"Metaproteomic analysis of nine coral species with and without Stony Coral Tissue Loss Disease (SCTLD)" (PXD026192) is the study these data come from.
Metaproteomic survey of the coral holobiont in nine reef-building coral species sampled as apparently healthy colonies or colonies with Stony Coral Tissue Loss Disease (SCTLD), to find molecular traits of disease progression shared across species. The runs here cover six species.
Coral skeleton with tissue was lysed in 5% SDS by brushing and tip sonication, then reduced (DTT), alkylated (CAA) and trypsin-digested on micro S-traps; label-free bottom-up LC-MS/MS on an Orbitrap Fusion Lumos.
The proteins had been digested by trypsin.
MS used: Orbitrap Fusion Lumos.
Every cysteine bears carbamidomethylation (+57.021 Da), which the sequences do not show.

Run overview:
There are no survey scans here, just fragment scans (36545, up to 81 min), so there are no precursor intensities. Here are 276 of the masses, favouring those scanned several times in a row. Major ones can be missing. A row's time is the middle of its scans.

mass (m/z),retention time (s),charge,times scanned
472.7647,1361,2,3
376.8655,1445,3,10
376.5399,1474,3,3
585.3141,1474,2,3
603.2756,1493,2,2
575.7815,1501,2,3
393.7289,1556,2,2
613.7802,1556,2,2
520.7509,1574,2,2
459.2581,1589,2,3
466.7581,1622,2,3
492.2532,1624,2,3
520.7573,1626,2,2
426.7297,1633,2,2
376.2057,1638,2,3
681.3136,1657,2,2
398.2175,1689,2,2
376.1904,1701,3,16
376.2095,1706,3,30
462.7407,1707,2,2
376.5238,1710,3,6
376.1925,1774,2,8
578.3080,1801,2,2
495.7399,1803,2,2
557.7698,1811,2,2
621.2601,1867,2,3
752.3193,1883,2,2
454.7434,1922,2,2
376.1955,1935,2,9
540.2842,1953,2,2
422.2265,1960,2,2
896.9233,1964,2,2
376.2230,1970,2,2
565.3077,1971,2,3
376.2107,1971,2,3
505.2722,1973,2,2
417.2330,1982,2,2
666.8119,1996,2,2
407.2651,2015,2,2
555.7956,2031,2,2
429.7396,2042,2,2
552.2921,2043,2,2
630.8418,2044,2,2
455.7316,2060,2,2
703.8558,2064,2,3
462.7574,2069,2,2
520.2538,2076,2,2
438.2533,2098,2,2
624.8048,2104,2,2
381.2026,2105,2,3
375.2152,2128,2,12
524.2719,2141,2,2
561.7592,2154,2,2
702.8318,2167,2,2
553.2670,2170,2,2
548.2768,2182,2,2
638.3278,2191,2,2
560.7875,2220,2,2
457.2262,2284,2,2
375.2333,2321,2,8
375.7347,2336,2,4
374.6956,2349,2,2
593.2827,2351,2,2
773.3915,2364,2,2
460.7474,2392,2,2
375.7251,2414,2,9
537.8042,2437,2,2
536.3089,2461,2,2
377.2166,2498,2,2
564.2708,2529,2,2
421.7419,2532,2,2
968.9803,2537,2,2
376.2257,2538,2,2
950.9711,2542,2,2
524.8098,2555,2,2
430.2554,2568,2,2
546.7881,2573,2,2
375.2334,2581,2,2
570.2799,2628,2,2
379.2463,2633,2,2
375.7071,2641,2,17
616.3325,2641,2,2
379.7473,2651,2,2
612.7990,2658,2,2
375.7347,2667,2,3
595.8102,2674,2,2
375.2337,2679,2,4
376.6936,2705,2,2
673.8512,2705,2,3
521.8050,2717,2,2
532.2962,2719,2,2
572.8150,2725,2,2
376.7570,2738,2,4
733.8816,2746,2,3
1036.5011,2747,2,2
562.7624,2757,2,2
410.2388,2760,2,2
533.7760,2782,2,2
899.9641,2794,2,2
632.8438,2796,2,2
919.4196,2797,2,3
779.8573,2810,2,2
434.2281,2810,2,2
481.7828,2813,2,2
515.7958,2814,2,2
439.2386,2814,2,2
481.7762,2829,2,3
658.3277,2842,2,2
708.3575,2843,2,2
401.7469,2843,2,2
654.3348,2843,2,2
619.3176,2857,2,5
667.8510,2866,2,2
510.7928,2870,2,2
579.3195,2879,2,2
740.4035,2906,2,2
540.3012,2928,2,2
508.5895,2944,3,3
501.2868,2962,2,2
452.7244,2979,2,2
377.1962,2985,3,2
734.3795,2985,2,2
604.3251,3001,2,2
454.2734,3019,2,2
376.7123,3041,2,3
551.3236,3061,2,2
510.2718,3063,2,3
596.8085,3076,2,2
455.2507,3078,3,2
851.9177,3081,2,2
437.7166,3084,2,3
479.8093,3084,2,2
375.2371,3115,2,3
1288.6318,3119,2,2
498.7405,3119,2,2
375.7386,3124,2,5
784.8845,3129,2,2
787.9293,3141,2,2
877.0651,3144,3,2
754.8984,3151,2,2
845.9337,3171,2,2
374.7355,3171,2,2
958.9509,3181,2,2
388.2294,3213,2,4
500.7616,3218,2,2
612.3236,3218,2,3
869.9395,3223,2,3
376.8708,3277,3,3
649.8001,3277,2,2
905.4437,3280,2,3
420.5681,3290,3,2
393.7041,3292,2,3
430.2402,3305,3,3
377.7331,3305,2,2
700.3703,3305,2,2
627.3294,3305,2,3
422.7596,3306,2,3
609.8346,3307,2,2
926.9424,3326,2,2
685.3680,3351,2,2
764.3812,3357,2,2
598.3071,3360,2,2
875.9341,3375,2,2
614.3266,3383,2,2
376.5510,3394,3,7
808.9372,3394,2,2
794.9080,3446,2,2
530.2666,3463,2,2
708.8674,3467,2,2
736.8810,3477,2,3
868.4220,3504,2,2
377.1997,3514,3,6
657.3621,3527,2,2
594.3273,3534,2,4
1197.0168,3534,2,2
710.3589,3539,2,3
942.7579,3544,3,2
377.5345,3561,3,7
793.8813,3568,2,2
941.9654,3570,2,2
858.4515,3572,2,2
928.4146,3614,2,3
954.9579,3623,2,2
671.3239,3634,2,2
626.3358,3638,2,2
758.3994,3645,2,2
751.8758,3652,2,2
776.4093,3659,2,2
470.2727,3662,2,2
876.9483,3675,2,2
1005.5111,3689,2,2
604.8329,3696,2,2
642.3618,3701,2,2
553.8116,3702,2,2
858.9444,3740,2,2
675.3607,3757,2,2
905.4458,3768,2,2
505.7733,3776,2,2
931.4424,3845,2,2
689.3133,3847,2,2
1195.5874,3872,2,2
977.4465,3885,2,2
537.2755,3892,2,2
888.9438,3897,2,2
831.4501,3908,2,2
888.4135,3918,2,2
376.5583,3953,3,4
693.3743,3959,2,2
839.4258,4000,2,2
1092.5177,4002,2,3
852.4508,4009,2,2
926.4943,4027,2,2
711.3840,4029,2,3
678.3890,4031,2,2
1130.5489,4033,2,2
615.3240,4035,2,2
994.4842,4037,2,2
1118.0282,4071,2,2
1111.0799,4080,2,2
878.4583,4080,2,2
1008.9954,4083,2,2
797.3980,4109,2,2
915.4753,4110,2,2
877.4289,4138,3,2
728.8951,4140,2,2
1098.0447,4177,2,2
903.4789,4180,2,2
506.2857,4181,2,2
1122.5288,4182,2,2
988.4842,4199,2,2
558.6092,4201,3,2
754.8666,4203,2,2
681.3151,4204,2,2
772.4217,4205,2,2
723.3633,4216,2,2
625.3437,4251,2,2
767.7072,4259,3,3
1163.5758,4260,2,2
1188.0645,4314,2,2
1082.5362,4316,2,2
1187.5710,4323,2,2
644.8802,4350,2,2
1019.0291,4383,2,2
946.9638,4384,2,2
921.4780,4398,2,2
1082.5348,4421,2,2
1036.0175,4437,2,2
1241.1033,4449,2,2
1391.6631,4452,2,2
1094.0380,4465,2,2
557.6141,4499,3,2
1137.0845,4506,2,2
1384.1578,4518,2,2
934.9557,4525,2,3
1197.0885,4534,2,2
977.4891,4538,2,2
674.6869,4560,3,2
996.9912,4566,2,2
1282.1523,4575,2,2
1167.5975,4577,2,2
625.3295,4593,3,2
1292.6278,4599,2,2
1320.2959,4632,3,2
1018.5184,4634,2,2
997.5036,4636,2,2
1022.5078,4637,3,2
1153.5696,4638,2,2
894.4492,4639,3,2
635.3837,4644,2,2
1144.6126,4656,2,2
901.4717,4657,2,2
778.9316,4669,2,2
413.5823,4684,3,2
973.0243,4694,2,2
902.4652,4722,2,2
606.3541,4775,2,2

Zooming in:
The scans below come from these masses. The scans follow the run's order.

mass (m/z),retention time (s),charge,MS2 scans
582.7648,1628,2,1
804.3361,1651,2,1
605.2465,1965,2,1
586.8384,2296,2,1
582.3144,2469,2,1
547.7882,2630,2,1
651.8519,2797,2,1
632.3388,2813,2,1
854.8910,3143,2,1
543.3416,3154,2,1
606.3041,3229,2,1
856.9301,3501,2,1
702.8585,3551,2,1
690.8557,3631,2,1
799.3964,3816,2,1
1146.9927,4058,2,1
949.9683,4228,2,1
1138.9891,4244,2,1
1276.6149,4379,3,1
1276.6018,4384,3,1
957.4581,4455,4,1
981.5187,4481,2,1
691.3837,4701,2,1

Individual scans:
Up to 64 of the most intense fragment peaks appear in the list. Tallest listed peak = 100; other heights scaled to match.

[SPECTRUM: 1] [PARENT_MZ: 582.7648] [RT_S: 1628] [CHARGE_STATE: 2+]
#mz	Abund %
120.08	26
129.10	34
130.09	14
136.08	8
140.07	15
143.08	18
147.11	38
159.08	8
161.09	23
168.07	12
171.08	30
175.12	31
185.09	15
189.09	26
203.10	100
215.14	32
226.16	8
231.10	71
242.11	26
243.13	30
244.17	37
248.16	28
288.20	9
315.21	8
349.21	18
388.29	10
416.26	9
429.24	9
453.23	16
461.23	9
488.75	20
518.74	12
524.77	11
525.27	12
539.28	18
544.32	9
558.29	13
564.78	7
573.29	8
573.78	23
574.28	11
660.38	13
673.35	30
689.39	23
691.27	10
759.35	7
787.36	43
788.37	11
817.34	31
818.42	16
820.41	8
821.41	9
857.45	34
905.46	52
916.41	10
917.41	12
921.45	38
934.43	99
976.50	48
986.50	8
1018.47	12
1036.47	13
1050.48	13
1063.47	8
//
Marked peaks:
mz,ion
147.11,y1
244.17,y2
315.21,y3
429.24,y4
558.29,y5
787.36,y7
934.43,y8
1063.47,y9
231.10,b2
129.10,y1-H2O
130.09,y1-NH3
226.16,y2-H2O
917.41,y8-NH3
203.10,a2
120.08,Imm-F
Peptide: TEFNDENAPK (99%)

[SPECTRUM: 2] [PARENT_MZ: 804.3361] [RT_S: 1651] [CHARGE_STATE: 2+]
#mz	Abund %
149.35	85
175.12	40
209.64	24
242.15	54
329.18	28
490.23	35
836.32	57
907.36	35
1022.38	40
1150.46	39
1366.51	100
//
Marked peaks:
mz,ion
175.12,y1
490.23,y4
836.32,y7
907.36,y8
1022.38,y9
1150.46,y10
1366.51,y12
242.15,b2
329.18,b3
Peptide: LQSEQDACADAEDR (99%)

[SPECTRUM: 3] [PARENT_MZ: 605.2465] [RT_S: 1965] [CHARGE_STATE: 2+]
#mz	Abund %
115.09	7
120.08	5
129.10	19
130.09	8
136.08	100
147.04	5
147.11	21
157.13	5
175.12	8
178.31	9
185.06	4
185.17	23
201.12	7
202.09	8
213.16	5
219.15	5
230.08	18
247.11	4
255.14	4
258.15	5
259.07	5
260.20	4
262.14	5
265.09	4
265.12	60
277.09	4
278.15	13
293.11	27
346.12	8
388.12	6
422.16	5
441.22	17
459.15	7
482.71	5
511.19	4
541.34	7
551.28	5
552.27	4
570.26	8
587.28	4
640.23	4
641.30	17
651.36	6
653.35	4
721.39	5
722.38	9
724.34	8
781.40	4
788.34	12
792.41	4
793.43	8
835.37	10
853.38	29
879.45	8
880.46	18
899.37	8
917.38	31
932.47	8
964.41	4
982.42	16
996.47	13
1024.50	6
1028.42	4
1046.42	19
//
Marked peaks:
mz,ion
147.11,y1
441.22,y3
570.26,y4
641.30,y5
788.34,y6
917.38,y7
1046.42,y8
293.11,b2
422.16,b3
640.23,b5
129.10,y1-H2O
130.09,y1-NH3
724.34,y6-CH4SO
853.38,y7-CH4SO
899.37,y7-H2O
982.42,y8-CH4SO
265.12,a2
259.07,int(EM(ox)-H2O)
277.09,int(EM(ox))
120.08,Imm-F
136.08,Imm-Y
Peptide: YEEM(ox)AEFM(ox)K (99%)

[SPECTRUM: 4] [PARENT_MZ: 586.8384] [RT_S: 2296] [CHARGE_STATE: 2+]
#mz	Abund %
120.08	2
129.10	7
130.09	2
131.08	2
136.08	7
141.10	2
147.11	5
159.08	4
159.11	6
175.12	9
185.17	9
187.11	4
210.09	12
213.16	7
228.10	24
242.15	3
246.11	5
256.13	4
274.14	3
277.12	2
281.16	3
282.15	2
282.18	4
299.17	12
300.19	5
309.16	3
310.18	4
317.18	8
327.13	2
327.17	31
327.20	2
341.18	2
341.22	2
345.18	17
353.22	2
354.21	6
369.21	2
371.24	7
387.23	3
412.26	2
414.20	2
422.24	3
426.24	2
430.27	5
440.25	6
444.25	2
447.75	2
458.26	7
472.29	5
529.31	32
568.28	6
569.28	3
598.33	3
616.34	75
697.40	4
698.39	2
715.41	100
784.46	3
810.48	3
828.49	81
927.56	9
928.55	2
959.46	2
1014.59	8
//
Marked peaks:
mz,ion
175.12,y1
371.24,y3
472.29,y4
529.31,y5
616.34,y6
828.49,y8
927.56,y9
1014.59,y10
159.08,b2
246.11,b3
345.18,b4
444.25,b5
354.21,y3-NH3
598.33,y6-H2O
810.48,y8-H2O
228.10,b3-H2O
327.17,b4-H2O
426.24,b5-H2O
131.08,a2
317.18,a4
159.11,int(SV-CO)
185.17,int(VI-CO)
187.11,int(SV)
213.16,int(VI)
256.13,int(GTP)
274.14,int(SSV)
282.18,int(VIS-H2O)
300.19,int(VIS)
Peptide: ASSVVISGTPVR (99%)

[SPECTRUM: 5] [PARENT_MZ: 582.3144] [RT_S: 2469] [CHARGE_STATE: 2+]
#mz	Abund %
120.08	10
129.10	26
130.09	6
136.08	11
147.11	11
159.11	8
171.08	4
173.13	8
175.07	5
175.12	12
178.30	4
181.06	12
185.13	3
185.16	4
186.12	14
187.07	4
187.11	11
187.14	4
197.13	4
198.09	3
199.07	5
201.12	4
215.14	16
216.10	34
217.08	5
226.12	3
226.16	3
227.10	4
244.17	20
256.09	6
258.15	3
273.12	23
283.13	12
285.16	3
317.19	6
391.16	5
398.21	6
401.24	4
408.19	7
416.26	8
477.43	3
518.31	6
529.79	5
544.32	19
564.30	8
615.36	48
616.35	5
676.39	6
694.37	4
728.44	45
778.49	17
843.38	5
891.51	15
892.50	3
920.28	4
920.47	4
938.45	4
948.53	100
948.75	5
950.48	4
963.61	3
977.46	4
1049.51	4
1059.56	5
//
Marked peaks:
mz,ion
175.12,y1
317.19,y3
416.26,y4
544.32,y5
615.36,y6
728.44,y7
891.51,y8
948.53,y9
216.10,b2
273.12,b3
1059.56,y10-NH3
198.09,b2-H2O
199.07,b2-NH3
256.09,b3-NH3
185.13,int(LA)
136.08,Imm-Y
Peptide: SQGYLAQVAAR (50%) or SQGYIAQVAAR (50%)
The I/L forms fit the peaks equally well.

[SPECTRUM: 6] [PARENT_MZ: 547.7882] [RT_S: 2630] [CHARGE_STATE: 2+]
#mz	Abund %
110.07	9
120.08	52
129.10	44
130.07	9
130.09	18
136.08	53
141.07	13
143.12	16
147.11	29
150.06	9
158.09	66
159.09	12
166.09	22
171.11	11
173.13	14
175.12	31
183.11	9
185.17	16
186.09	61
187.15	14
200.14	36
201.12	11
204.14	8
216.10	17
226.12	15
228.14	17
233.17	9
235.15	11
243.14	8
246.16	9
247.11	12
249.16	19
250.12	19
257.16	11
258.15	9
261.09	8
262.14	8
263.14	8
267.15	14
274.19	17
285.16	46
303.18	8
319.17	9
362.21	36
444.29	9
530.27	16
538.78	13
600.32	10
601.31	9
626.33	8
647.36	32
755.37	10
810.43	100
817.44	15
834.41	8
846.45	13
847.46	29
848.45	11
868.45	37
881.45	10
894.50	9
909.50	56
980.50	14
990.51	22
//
Marked peaks:
mz,ion
147.11,y1
362.21,y3
647.36,y5
810.43,y6
909.50,y7
186.09,b2
285.16,b3
129.10,y1-H2O
130.09,y1-NH3
258.15,y2-NH3
530.27,y4-H2O
267.15,b3-H2O
158.09,a2
257.16,a3
538.78,precursor-H2O^2+
143.12,int(AV-CO)
171.11,int(AV)
216.10,int(SQ)
235.15,int(VY-CO)
263.14,int(VY)
136.08,Imm-Y
159.09,Imm-W
Peptide: NAVYVWSQK (99%)

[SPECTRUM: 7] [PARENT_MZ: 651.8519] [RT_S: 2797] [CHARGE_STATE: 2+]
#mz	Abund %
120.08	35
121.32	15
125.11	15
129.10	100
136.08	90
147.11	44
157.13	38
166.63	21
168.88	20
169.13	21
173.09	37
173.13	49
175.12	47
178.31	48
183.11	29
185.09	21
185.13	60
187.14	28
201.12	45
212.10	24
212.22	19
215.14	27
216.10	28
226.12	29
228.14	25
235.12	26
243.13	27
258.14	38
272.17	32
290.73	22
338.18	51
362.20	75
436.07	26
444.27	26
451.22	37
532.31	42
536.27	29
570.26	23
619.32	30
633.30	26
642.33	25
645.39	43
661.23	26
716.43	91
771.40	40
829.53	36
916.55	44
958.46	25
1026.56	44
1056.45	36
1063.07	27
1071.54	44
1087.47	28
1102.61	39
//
Marked peaks:
mz,ion
147.11,y1
362.20,y3
532.31,y5
645.39,y6
716.43,y7
829.53,y8
916.55,y9
1102.61,y11
771.40,b8
129.10,y1-H2O
258.14,y2-NH3
173.09,a2
Peptide: EAADSLALAVSQK (99%)

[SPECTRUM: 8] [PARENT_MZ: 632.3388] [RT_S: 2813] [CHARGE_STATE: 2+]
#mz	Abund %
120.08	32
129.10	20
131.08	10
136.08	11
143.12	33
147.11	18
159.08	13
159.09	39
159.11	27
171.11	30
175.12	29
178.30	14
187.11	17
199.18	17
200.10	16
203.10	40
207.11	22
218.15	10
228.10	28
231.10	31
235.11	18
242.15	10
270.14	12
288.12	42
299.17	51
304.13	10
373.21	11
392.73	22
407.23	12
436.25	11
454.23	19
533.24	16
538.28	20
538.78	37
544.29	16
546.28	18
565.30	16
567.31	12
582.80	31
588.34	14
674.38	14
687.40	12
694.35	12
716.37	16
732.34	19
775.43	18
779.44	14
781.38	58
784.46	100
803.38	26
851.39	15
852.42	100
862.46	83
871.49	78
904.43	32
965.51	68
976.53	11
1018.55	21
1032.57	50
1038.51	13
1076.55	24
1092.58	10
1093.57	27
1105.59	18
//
Marked peaks:
mz,ion
147.11,y1
218.15,y2
588.34,y5
687.40,y6
784.46,y7
392.73,y7^2+
871.49,y8
436.25,y8^2+
1018.55,y9
1105.59,y10
159.08,b2
129.10,y1-H2O
544.29,y10-H2O^2+
228.10,b3-H2O
131.08,a2
454.23,int(PVQE)
567.31,int(PVQEI)
120.08,Imm-F
Peptide: ASSFSPVQEIAK (99%)

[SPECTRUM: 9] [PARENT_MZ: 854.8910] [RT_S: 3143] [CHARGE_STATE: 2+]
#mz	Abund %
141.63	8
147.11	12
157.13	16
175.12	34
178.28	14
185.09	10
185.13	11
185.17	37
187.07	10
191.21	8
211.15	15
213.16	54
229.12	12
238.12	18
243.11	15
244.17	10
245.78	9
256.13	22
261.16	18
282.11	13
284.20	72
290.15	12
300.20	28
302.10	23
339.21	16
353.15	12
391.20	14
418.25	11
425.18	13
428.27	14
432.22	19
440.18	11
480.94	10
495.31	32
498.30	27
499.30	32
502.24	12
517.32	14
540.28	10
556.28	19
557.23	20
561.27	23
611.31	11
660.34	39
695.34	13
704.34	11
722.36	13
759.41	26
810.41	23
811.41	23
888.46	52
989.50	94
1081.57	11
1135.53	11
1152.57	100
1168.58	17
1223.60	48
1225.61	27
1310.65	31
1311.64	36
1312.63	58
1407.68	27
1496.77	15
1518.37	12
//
Marked peaks:
mz,ion
175.12,y1
290.15,y2
432.22,y4
561.27,y5
660.34,y6
759.41,y7
888.46,y8
989.50,y9
1152.57,y10
1223.60,y11
1310.65,y12
1407.68,y13
704.34,y13^2+
187.07,b2
302.10,b3
557.23,b6
1135.53,y10-NH3
695.34,y13-H2O^2+
238.12,int(PSA-H2O)
256.13,int(PSA)
Peptide: ADDPSAYTEVVEAAN(deam)R (99%)

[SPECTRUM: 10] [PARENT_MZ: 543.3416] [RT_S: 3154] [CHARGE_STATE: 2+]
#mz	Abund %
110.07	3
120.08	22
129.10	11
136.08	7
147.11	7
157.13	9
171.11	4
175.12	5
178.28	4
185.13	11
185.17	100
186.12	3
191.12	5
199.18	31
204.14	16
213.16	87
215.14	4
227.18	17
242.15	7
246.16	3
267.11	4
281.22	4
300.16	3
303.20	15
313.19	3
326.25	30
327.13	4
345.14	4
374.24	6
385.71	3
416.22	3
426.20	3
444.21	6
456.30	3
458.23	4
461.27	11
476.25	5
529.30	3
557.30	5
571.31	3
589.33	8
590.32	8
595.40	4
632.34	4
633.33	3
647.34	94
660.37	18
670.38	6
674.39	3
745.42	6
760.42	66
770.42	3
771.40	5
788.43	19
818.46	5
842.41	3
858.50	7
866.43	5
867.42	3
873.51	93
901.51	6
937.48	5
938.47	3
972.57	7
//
Marked peaks:
mz,ion
147.11,y1
204.14,y2
303.20,y3
374.24,y4
461.27,y5
632.34,y7
745.42,y8
858.50,y9
227.18,b2
129.10,y1-H2O
186.12,y2-H2O
199.18,a2
Peptide: LLIIGNSAVGK at M+1 (90%)

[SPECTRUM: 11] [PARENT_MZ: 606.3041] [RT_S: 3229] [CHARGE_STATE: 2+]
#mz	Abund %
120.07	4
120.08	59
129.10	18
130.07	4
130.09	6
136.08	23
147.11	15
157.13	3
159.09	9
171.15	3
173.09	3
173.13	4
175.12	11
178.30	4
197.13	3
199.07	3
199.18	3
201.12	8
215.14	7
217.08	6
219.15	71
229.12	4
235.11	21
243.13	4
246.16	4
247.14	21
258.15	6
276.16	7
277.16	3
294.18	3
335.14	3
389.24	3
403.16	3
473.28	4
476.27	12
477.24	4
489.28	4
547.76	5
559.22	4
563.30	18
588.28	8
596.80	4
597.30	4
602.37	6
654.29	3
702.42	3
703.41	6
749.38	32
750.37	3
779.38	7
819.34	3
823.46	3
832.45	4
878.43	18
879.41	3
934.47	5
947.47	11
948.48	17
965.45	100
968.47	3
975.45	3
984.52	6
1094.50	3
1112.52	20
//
Marked peaks:
mz,ion
147.11,y1
276.16,y2
389.24,y3
476.27,y4
563.30,y5
749.38,y6
878.43,y7
965.45,y8
1112.52,y9
247.14,b2
129.10,y1-H2O
130.09,y1-NH3
258.15,y2-H2O
947.47,y8-H2O
1094.50,y9-H2O
547.76,y9-H2O^2+
219.15,a2
597.30,precursor-H2O^2+
173.13,int(SL-CO)
199.07,int(SE-H2O)
201.12,int(SL)
215.14,int(LE-CO)
217.08,int(SE)
235.11,int(FS)
243.13,int(LE)
403.16,int(SEW)
120.08,Imm-F
159.09,Imm-W
Peptide: VFSEWSSLEK (99%)

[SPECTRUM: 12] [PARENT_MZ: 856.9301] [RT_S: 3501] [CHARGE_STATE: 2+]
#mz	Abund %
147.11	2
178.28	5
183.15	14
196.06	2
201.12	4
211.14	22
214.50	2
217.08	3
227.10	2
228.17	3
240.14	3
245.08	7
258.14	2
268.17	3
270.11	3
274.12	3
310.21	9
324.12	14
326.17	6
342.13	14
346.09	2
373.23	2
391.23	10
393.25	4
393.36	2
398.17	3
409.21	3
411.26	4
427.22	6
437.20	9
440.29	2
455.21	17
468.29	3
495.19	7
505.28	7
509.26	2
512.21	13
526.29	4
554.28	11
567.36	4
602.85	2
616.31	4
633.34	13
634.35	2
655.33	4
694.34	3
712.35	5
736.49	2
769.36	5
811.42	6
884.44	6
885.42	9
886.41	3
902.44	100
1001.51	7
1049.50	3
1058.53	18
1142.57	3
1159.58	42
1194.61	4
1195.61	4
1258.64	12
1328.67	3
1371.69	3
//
Marked peaks:
mz,ion
147.11,y1
391.23,y3
505.28,y4
633.34,y5
902.44,y8
1001.51,y9
1058.53,y10
1159.58,y11
1258.64,y12
245.08,b2
342.13,b3
455.21,b4
554.28,b5
655.33,b6
712.35,b7
811.42,b8
616.31,y5-NH3
885.42,y8-NH3
324.12,b3-H2O
437.20,b4-H2O
694.34,b7-H2O
217.08,a2
427.22,a4
526.29,a5
183.15,int(PL-CO)
201.12,int(VT)
211.14,int(PL)
240.14,int(VTG-H2O)
258.14,int(VTG)
270.11,int(PGN(deam))
310.21,int(PLV)
326.17,int(DPL)
398.17,int(PGN(deam)Q)
411.26,int(PLVT)
468.29,int(PLVTG)
512.21,int(PGN(deam)QN)
567.36,int(PLVTGV)
Peptide: EDPLVTGVPGN(deam)QNPFK (98%)

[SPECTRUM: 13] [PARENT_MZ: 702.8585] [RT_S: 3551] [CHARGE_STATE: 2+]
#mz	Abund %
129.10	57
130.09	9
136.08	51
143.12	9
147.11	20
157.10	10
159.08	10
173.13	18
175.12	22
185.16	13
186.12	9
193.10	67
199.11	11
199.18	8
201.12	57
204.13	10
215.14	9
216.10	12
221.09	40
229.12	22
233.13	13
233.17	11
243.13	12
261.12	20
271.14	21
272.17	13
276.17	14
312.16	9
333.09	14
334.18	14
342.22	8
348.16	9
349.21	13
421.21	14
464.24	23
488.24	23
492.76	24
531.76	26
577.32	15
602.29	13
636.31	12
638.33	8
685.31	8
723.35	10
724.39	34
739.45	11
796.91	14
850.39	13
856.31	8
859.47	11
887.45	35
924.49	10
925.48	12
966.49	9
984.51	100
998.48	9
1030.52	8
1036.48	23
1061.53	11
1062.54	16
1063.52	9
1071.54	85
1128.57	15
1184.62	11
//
Marked peaks:
mz,ion
147.11,y1
349.21,y3
464.24,y4
577.32,y5
724.39,y6
887.45,y7
984.51,y8
492.76,y8^2+
1071.54,y9
1184.62,y10
221.09,b2
334.18,b3
421.21,b4
129.10,y1-H2O
130.09,y1-NH3
966.49,y8-H2O
193.10,a2
173.13,int(IS-CO)
201.12,int(IS)
229.12,int(IN(deam))
233.13,int(PY-CO)
261.12,int(PY)
348.16,int(SPY)
636.31,int(PYFIN(deam))
136.08,Imm-Y
Peptide: GYISPYFIN(deam)TTK (99%)

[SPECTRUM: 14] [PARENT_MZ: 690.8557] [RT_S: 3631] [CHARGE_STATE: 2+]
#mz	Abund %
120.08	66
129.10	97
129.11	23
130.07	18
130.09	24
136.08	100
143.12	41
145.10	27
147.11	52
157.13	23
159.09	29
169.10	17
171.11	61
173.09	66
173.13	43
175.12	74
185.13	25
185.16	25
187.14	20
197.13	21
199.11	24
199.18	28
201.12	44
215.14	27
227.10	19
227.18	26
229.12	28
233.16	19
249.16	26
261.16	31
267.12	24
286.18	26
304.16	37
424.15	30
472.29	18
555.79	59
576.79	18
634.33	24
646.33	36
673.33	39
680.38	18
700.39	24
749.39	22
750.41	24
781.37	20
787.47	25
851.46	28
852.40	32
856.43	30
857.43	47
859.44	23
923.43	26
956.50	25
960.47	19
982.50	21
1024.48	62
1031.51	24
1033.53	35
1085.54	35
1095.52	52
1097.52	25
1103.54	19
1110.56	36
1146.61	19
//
Marked peaks:
mz,ion
147.11,y1
261.16,y3
634.33,y6
781.37,y7
852.40,y8
923.43,y9
1024.48,y10
1095.52,y11
173.09,b2
286.18,b3
129.10,y1-H2O
130.09,y1-NH3
859.44,y9-CH4SO
145.10,a2
Peptide: TAIATAAM(ox)EMLGGK (85%) or TAIATAAMEM(ox)LGGK (10%)
These differ only in where the modification sits.

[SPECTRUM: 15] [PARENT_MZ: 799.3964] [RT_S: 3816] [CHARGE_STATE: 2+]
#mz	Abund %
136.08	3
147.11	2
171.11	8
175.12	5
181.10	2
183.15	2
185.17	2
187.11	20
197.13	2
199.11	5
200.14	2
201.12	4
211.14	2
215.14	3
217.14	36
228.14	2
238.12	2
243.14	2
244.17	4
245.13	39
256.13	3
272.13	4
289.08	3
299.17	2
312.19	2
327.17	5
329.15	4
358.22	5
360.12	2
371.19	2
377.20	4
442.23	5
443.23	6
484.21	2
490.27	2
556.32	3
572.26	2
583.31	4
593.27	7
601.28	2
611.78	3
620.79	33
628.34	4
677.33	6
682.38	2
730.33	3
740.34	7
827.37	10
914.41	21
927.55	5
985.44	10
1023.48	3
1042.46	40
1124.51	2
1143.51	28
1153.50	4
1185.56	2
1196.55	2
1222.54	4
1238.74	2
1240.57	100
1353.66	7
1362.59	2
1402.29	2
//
Marked peaks:
mz,ion
175.12,y1
377.20,y3
593.27,y5
740.34,y6
827.37,y7
914.41,y8
985.44,y9
1042.46,y10
1143.51,y11
572.26,y11^2+
1240.57,y12
620.79,y12^2+
1353.66,y13
677.33,y13^2+
245.13,b2
358.22,b3
556.32,b5
611.78,y12-H2O^2+
217.14,a2
171.11,int(PT-CO)
181.10,int(PT-H2O)
183.15,int(LP-CO)
199.11,int(PT)
211.14,int(LP)
238.12,int(PTG-H2O)
256.13,int(PTG)
312.19,int(LPT)
327.17,int(PTGA)
Peptide: MLLPTGASSFSEAMR (99%)

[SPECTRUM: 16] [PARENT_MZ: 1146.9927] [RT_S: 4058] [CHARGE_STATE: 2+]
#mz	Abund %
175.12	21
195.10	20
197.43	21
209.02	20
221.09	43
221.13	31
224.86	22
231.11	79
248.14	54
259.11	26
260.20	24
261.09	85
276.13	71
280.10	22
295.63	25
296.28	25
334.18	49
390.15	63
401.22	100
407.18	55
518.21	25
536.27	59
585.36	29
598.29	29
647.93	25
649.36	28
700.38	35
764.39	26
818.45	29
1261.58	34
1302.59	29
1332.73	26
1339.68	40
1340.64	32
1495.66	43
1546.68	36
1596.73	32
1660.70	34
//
Marked peaks:
mz,ion
260.20,y2
536.27,y4
649.36,y5
764.39,y6
1495.66,y13
276.13,b2
407.18,b3
585.36,y5-CH4SO
700.38,y6-CH4SO
1546.68,y14-CH4SO
259.11,b2-NH3
390.15,b3-NH3
518.21,b4-H2O
248.14,a2
Peptide: QFMEFDEDN(deam)SGDIDIM(ox)ELK (45%) or QFMEFDEDNSGDIDIM(ox)ELK at M+1 (45%)
The 1 Da shift has two readings: isotope or deamidation.

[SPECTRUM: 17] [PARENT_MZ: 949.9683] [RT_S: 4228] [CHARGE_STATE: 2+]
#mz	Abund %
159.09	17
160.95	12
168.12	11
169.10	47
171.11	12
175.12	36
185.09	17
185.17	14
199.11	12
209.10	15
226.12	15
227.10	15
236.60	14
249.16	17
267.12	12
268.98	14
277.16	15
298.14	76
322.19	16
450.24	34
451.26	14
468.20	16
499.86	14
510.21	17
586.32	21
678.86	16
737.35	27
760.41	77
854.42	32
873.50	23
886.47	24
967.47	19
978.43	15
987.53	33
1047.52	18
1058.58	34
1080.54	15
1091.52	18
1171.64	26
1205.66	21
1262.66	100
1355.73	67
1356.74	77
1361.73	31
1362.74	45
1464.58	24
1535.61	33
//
Marked peaks:
mz,ion
175.12,y1
322.19,y2
760.41,y6
873.50,y7
987.53,y8
1058.58,y9
1205.66,y10
1262.66,y11
1361.73,y12
1362.74,y12 13C
Peptide: GMEGYVGFANLPNQVFR (99%)

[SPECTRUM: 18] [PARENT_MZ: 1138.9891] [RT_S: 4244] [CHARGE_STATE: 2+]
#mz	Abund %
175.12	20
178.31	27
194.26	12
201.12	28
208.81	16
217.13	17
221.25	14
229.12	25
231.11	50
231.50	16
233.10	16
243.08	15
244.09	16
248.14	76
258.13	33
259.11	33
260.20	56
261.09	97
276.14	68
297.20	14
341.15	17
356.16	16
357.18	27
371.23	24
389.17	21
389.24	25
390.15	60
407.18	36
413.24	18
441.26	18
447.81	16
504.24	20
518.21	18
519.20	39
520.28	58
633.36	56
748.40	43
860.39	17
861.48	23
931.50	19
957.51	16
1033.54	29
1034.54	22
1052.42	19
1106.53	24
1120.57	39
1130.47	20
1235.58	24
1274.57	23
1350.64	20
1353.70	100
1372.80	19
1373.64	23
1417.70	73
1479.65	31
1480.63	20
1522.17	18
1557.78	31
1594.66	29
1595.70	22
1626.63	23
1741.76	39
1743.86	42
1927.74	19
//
Marked peaks:
mz,ion
260.20,y2
389.24,y3
520.28,y4
633.36,y5
748.40,y6
861.48,y7
1033.54,y9
1120.57,y10
1235.58,y11
1350.64,y12
1479.65,y13
1594.66,y14
1741.76,y15
276.14,b2
407.18,b3
371.23,y3-H2O
258.13,b2-H2O
259.11,b2-NH3
389.17,b3-H2O
390.15,b3-NH3
518.21,b4-H2O
519.20,b4-NH3
1626.63,b14-H2O
248.14,a2
1130.47,precursor-NH3^2+
201.12,int(DI-CO)
229.12,int(DI)
233.10,int(ME-CO)
261.09,int(ME)
Peptide: QFMEFDEDN(deam)SGDIDIMELK (99%)

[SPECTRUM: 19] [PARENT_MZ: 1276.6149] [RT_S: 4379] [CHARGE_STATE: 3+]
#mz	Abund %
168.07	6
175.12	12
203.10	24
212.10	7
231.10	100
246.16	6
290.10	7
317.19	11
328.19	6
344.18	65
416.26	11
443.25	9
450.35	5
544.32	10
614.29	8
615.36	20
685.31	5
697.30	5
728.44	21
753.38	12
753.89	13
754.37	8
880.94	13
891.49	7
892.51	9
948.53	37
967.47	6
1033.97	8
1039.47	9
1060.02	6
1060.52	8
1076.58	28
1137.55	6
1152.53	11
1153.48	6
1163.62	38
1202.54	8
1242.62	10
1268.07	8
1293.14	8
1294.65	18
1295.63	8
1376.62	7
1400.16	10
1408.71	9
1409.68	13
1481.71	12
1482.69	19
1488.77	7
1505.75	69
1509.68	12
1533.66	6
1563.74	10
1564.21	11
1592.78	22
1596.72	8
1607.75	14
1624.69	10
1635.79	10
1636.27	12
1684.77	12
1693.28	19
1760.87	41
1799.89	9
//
Marked peaks:
mz,ion
175.12,y1
246.16,y2
317.19,y3
416.26,y4
544.32,y5
615.36,y6
728.44,y7
948.53,y9
1076.58,y10
1163.62,y11
1294.65,y12
1408.71,y13
1505.75,y14
753.38,y14^2+
1592.78,y15
1760.87,y17
880.94,y17^2+
1400.16,y26^2+
1481.71,y27^2+
231.10,b2
344.18,b3
443.25,b4
203.10,a2
212.10,int(PN)
328.19,int(LVD)
753.89,y14^2+ 13C
Peptide: TELVDGSYYSQTHNIQDDPASPNMSQGYLAQVAAR at M+1 (45%) or TELVDGSYYSQTHNIQDDPASPNMSQGYIAQVAAR at M+1 (45%)
The I/L forms fit the peaks equally well.

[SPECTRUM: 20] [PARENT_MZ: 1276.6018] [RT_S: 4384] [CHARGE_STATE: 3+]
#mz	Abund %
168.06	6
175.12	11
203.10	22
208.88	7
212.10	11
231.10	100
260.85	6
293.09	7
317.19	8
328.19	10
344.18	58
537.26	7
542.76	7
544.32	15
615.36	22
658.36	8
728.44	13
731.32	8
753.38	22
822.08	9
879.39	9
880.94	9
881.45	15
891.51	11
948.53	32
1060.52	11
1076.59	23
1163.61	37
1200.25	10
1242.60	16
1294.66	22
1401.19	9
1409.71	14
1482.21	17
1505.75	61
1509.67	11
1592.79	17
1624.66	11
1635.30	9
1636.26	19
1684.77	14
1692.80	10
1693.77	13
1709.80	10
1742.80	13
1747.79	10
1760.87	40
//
Marked peaks:
mz,ion
175.12,y1
317.19,y3
544.32,y5
615.36,y6
728.44,y7
891.51,y8
948.53,y9
1076.59,y10
1163.61,y11
1294.66,y12
1505.75,y14
753.38,y14^2+
1592.79,y15
1760.87,y17
880.94,y17^2+
1242.60,y23^2+
1482.21,y27^2+
1742.80,y32^2+
231.10,b2
344.18,b3
1684.77,y31-NH3^2+
1747.79,b32-NH3^2+
203.10,a2
212.10,int(PN)
328.19,int(LVD)
Peptide: TELVDGSYYSQTHN(deam)IQDDPASPNMSQGYLAQVAAR (40%) or TELVDGSYYSQTHN(deam)IQDDPASPNMSQGYIAQVAAR (40%) or TELVDGSYYSQTHNIQDDPASPNMSQGYLAQVAAR at M+1 (5%)

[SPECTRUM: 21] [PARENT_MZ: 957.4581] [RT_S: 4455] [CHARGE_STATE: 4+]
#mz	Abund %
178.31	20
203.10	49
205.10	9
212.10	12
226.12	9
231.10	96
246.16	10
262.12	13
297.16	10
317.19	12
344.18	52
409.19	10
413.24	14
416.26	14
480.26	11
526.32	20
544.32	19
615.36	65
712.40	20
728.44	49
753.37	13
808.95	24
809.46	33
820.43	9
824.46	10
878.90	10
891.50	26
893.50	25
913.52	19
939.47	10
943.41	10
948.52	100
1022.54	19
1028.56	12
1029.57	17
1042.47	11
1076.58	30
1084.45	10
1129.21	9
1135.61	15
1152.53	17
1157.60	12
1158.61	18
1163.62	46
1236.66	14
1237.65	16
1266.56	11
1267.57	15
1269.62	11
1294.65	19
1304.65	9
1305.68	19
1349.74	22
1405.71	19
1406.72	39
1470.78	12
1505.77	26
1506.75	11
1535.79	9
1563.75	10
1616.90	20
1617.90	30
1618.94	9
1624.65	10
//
Marked peaks:
mz,ion
246.16,y2
317.19,y3
416.26,y4
544.32,y5
615.36,y6
728.44,y7
891.50,y8
948.52,y9
1076.58,y10
1163.62,y11
1294.65,y12
1505.77,y14
753.37,y14^2+
1042.47,y28^3+
231.10,b2
344.18,b3
203.10,a2
212.10,int(PN)
Peptide: TELVDGSYYSQTHNIQDDPASPNMSQGYLAQVAAR (55%) or TELVDGSYYSQTHNIQDDPASPNMSQGYIAQVAAR (30%)
The I/L forms fit the peaks equally well.

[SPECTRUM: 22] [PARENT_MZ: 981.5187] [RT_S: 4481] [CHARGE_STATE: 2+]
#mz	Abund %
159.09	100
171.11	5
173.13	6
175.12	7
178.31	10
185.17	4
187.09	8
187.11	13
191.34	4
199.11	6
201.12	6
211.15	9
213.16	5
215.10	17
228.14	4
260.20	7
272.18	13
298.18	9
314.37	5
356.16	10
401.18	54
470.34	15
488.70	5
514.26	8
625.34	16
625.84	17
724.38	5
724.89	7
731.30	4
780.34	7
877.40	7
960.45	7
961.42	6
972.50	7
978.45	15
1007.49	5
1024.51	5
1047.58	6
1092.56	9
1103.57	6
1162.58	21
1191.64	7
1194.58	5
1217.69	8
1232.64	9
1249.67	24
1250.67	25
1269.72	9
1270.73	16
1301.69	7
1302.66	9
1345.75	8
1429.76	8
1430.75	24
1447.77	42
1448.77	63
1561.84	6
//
Marked peaks:
mz,ion
260.20,y2
470.34,y4
1250.67,y11
625.84,y11^2+
1448.77,y13
724.89,y13^2+
1561.84,y14
215.10,b2
401.18,b3
514.26,b4
1232.64,y11-H2O
1430.75,y13-H2O
187.11,a2
972.50,precursor-H2O^2+
171.11,int(PT-CO)
199.11,int(PT)
211.15,int(LP)
159.09,Imm-W
Peptide: DVWLPTPSWGN(deam)HTPILK (40%) or DVWLPTPSWGNHTPILK at M+1 (30%)
The 1 Da shift has two readings: isotope or deamidation.

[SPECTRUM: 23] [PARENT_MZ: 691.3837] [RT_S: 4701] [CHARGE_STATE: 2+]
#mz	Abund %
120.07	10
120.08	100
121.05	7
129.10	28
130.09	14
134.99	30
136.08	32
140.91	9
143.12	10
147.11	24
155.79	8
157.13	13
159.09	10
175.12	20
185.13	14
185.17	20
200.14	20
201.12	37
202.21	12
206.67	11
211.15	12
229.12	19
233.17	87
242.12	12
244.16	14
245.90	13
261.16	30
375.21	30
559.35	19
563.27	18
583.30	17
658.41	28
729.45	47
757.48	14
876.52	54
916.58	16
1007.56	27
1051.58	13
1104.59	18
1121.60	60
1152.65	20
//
Marked peaks:
mz,ion
147.11,y1
559.35,y5
658.41,y6
729.45,y7
876.52,y8
1007.56,y9
1121.60,y10
261.16,b2
375.21,b3
129.10,y1-H2O
130.09,y1-NH3
233.17,a2
157.13,int(AL-CO)
185.13,int(AL)
201.12,int(LD-CO)
229.12,int(LD)
120.08,Imm-F
Peptide: FINMFAVLDALK (99%)

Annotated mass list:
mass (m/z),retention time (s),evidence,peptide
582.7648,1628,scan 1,TEFNDENAPK
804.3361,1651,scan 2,LQSEQDACADAEDR
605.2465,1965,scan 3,YEEM(ox)AEFM(ox)K
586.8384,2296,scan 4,ASSVVISGTPVR
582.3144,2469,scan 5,SQGYLAQVAAR (I or L uncertain)
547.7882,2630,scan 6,NAVYVWSQK
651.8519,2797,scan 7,EAADSLALAVSQK
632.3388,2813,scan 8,ASSFSPVQEIAK
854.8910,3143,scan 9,ADDPSAYTEVVEAAN(deam)R
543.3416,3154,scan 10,LLIIGNSAVGK at M+1
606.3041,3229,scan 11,VFSEWSSLEK
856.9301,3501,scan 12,EDPLVTGVPGN(deam)QNPFK
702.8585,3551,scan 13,GYISPYFIN(deam)TTK
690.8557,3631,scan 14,TAIATAAM(ox)EMLGGK (site uncertain)
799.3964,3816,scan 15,MLLPTGASSFSEAMR
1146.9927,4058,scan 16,QFMEFDEDN(deam)SGDIDIM(ox)ELK (uncertain)
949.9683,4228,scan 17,GMEGYVGFANLPNQVFR
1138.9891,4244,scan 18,QFMEFDEDN(deam)SGDIDIMELK
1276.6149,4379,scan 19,TELVDGSYYSQTHNIQDDPASPNMSQGYLAQVAAR at M+1 (I or L uncertain)
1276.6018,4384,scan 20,TELVDGSYYSQTHN(deam)IQDDPASPNMSQGYLAQVAAR (I or L uncertain)
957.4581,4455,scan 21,TELVDGSYYSQTHNIQDDPASPNMSQGYLAQVAAR (I or L uncertain)
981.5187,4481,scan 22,DVWLPTPSWGN(deam)HTPILK (only a guess)
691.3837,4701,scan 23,FINMFAVLDALK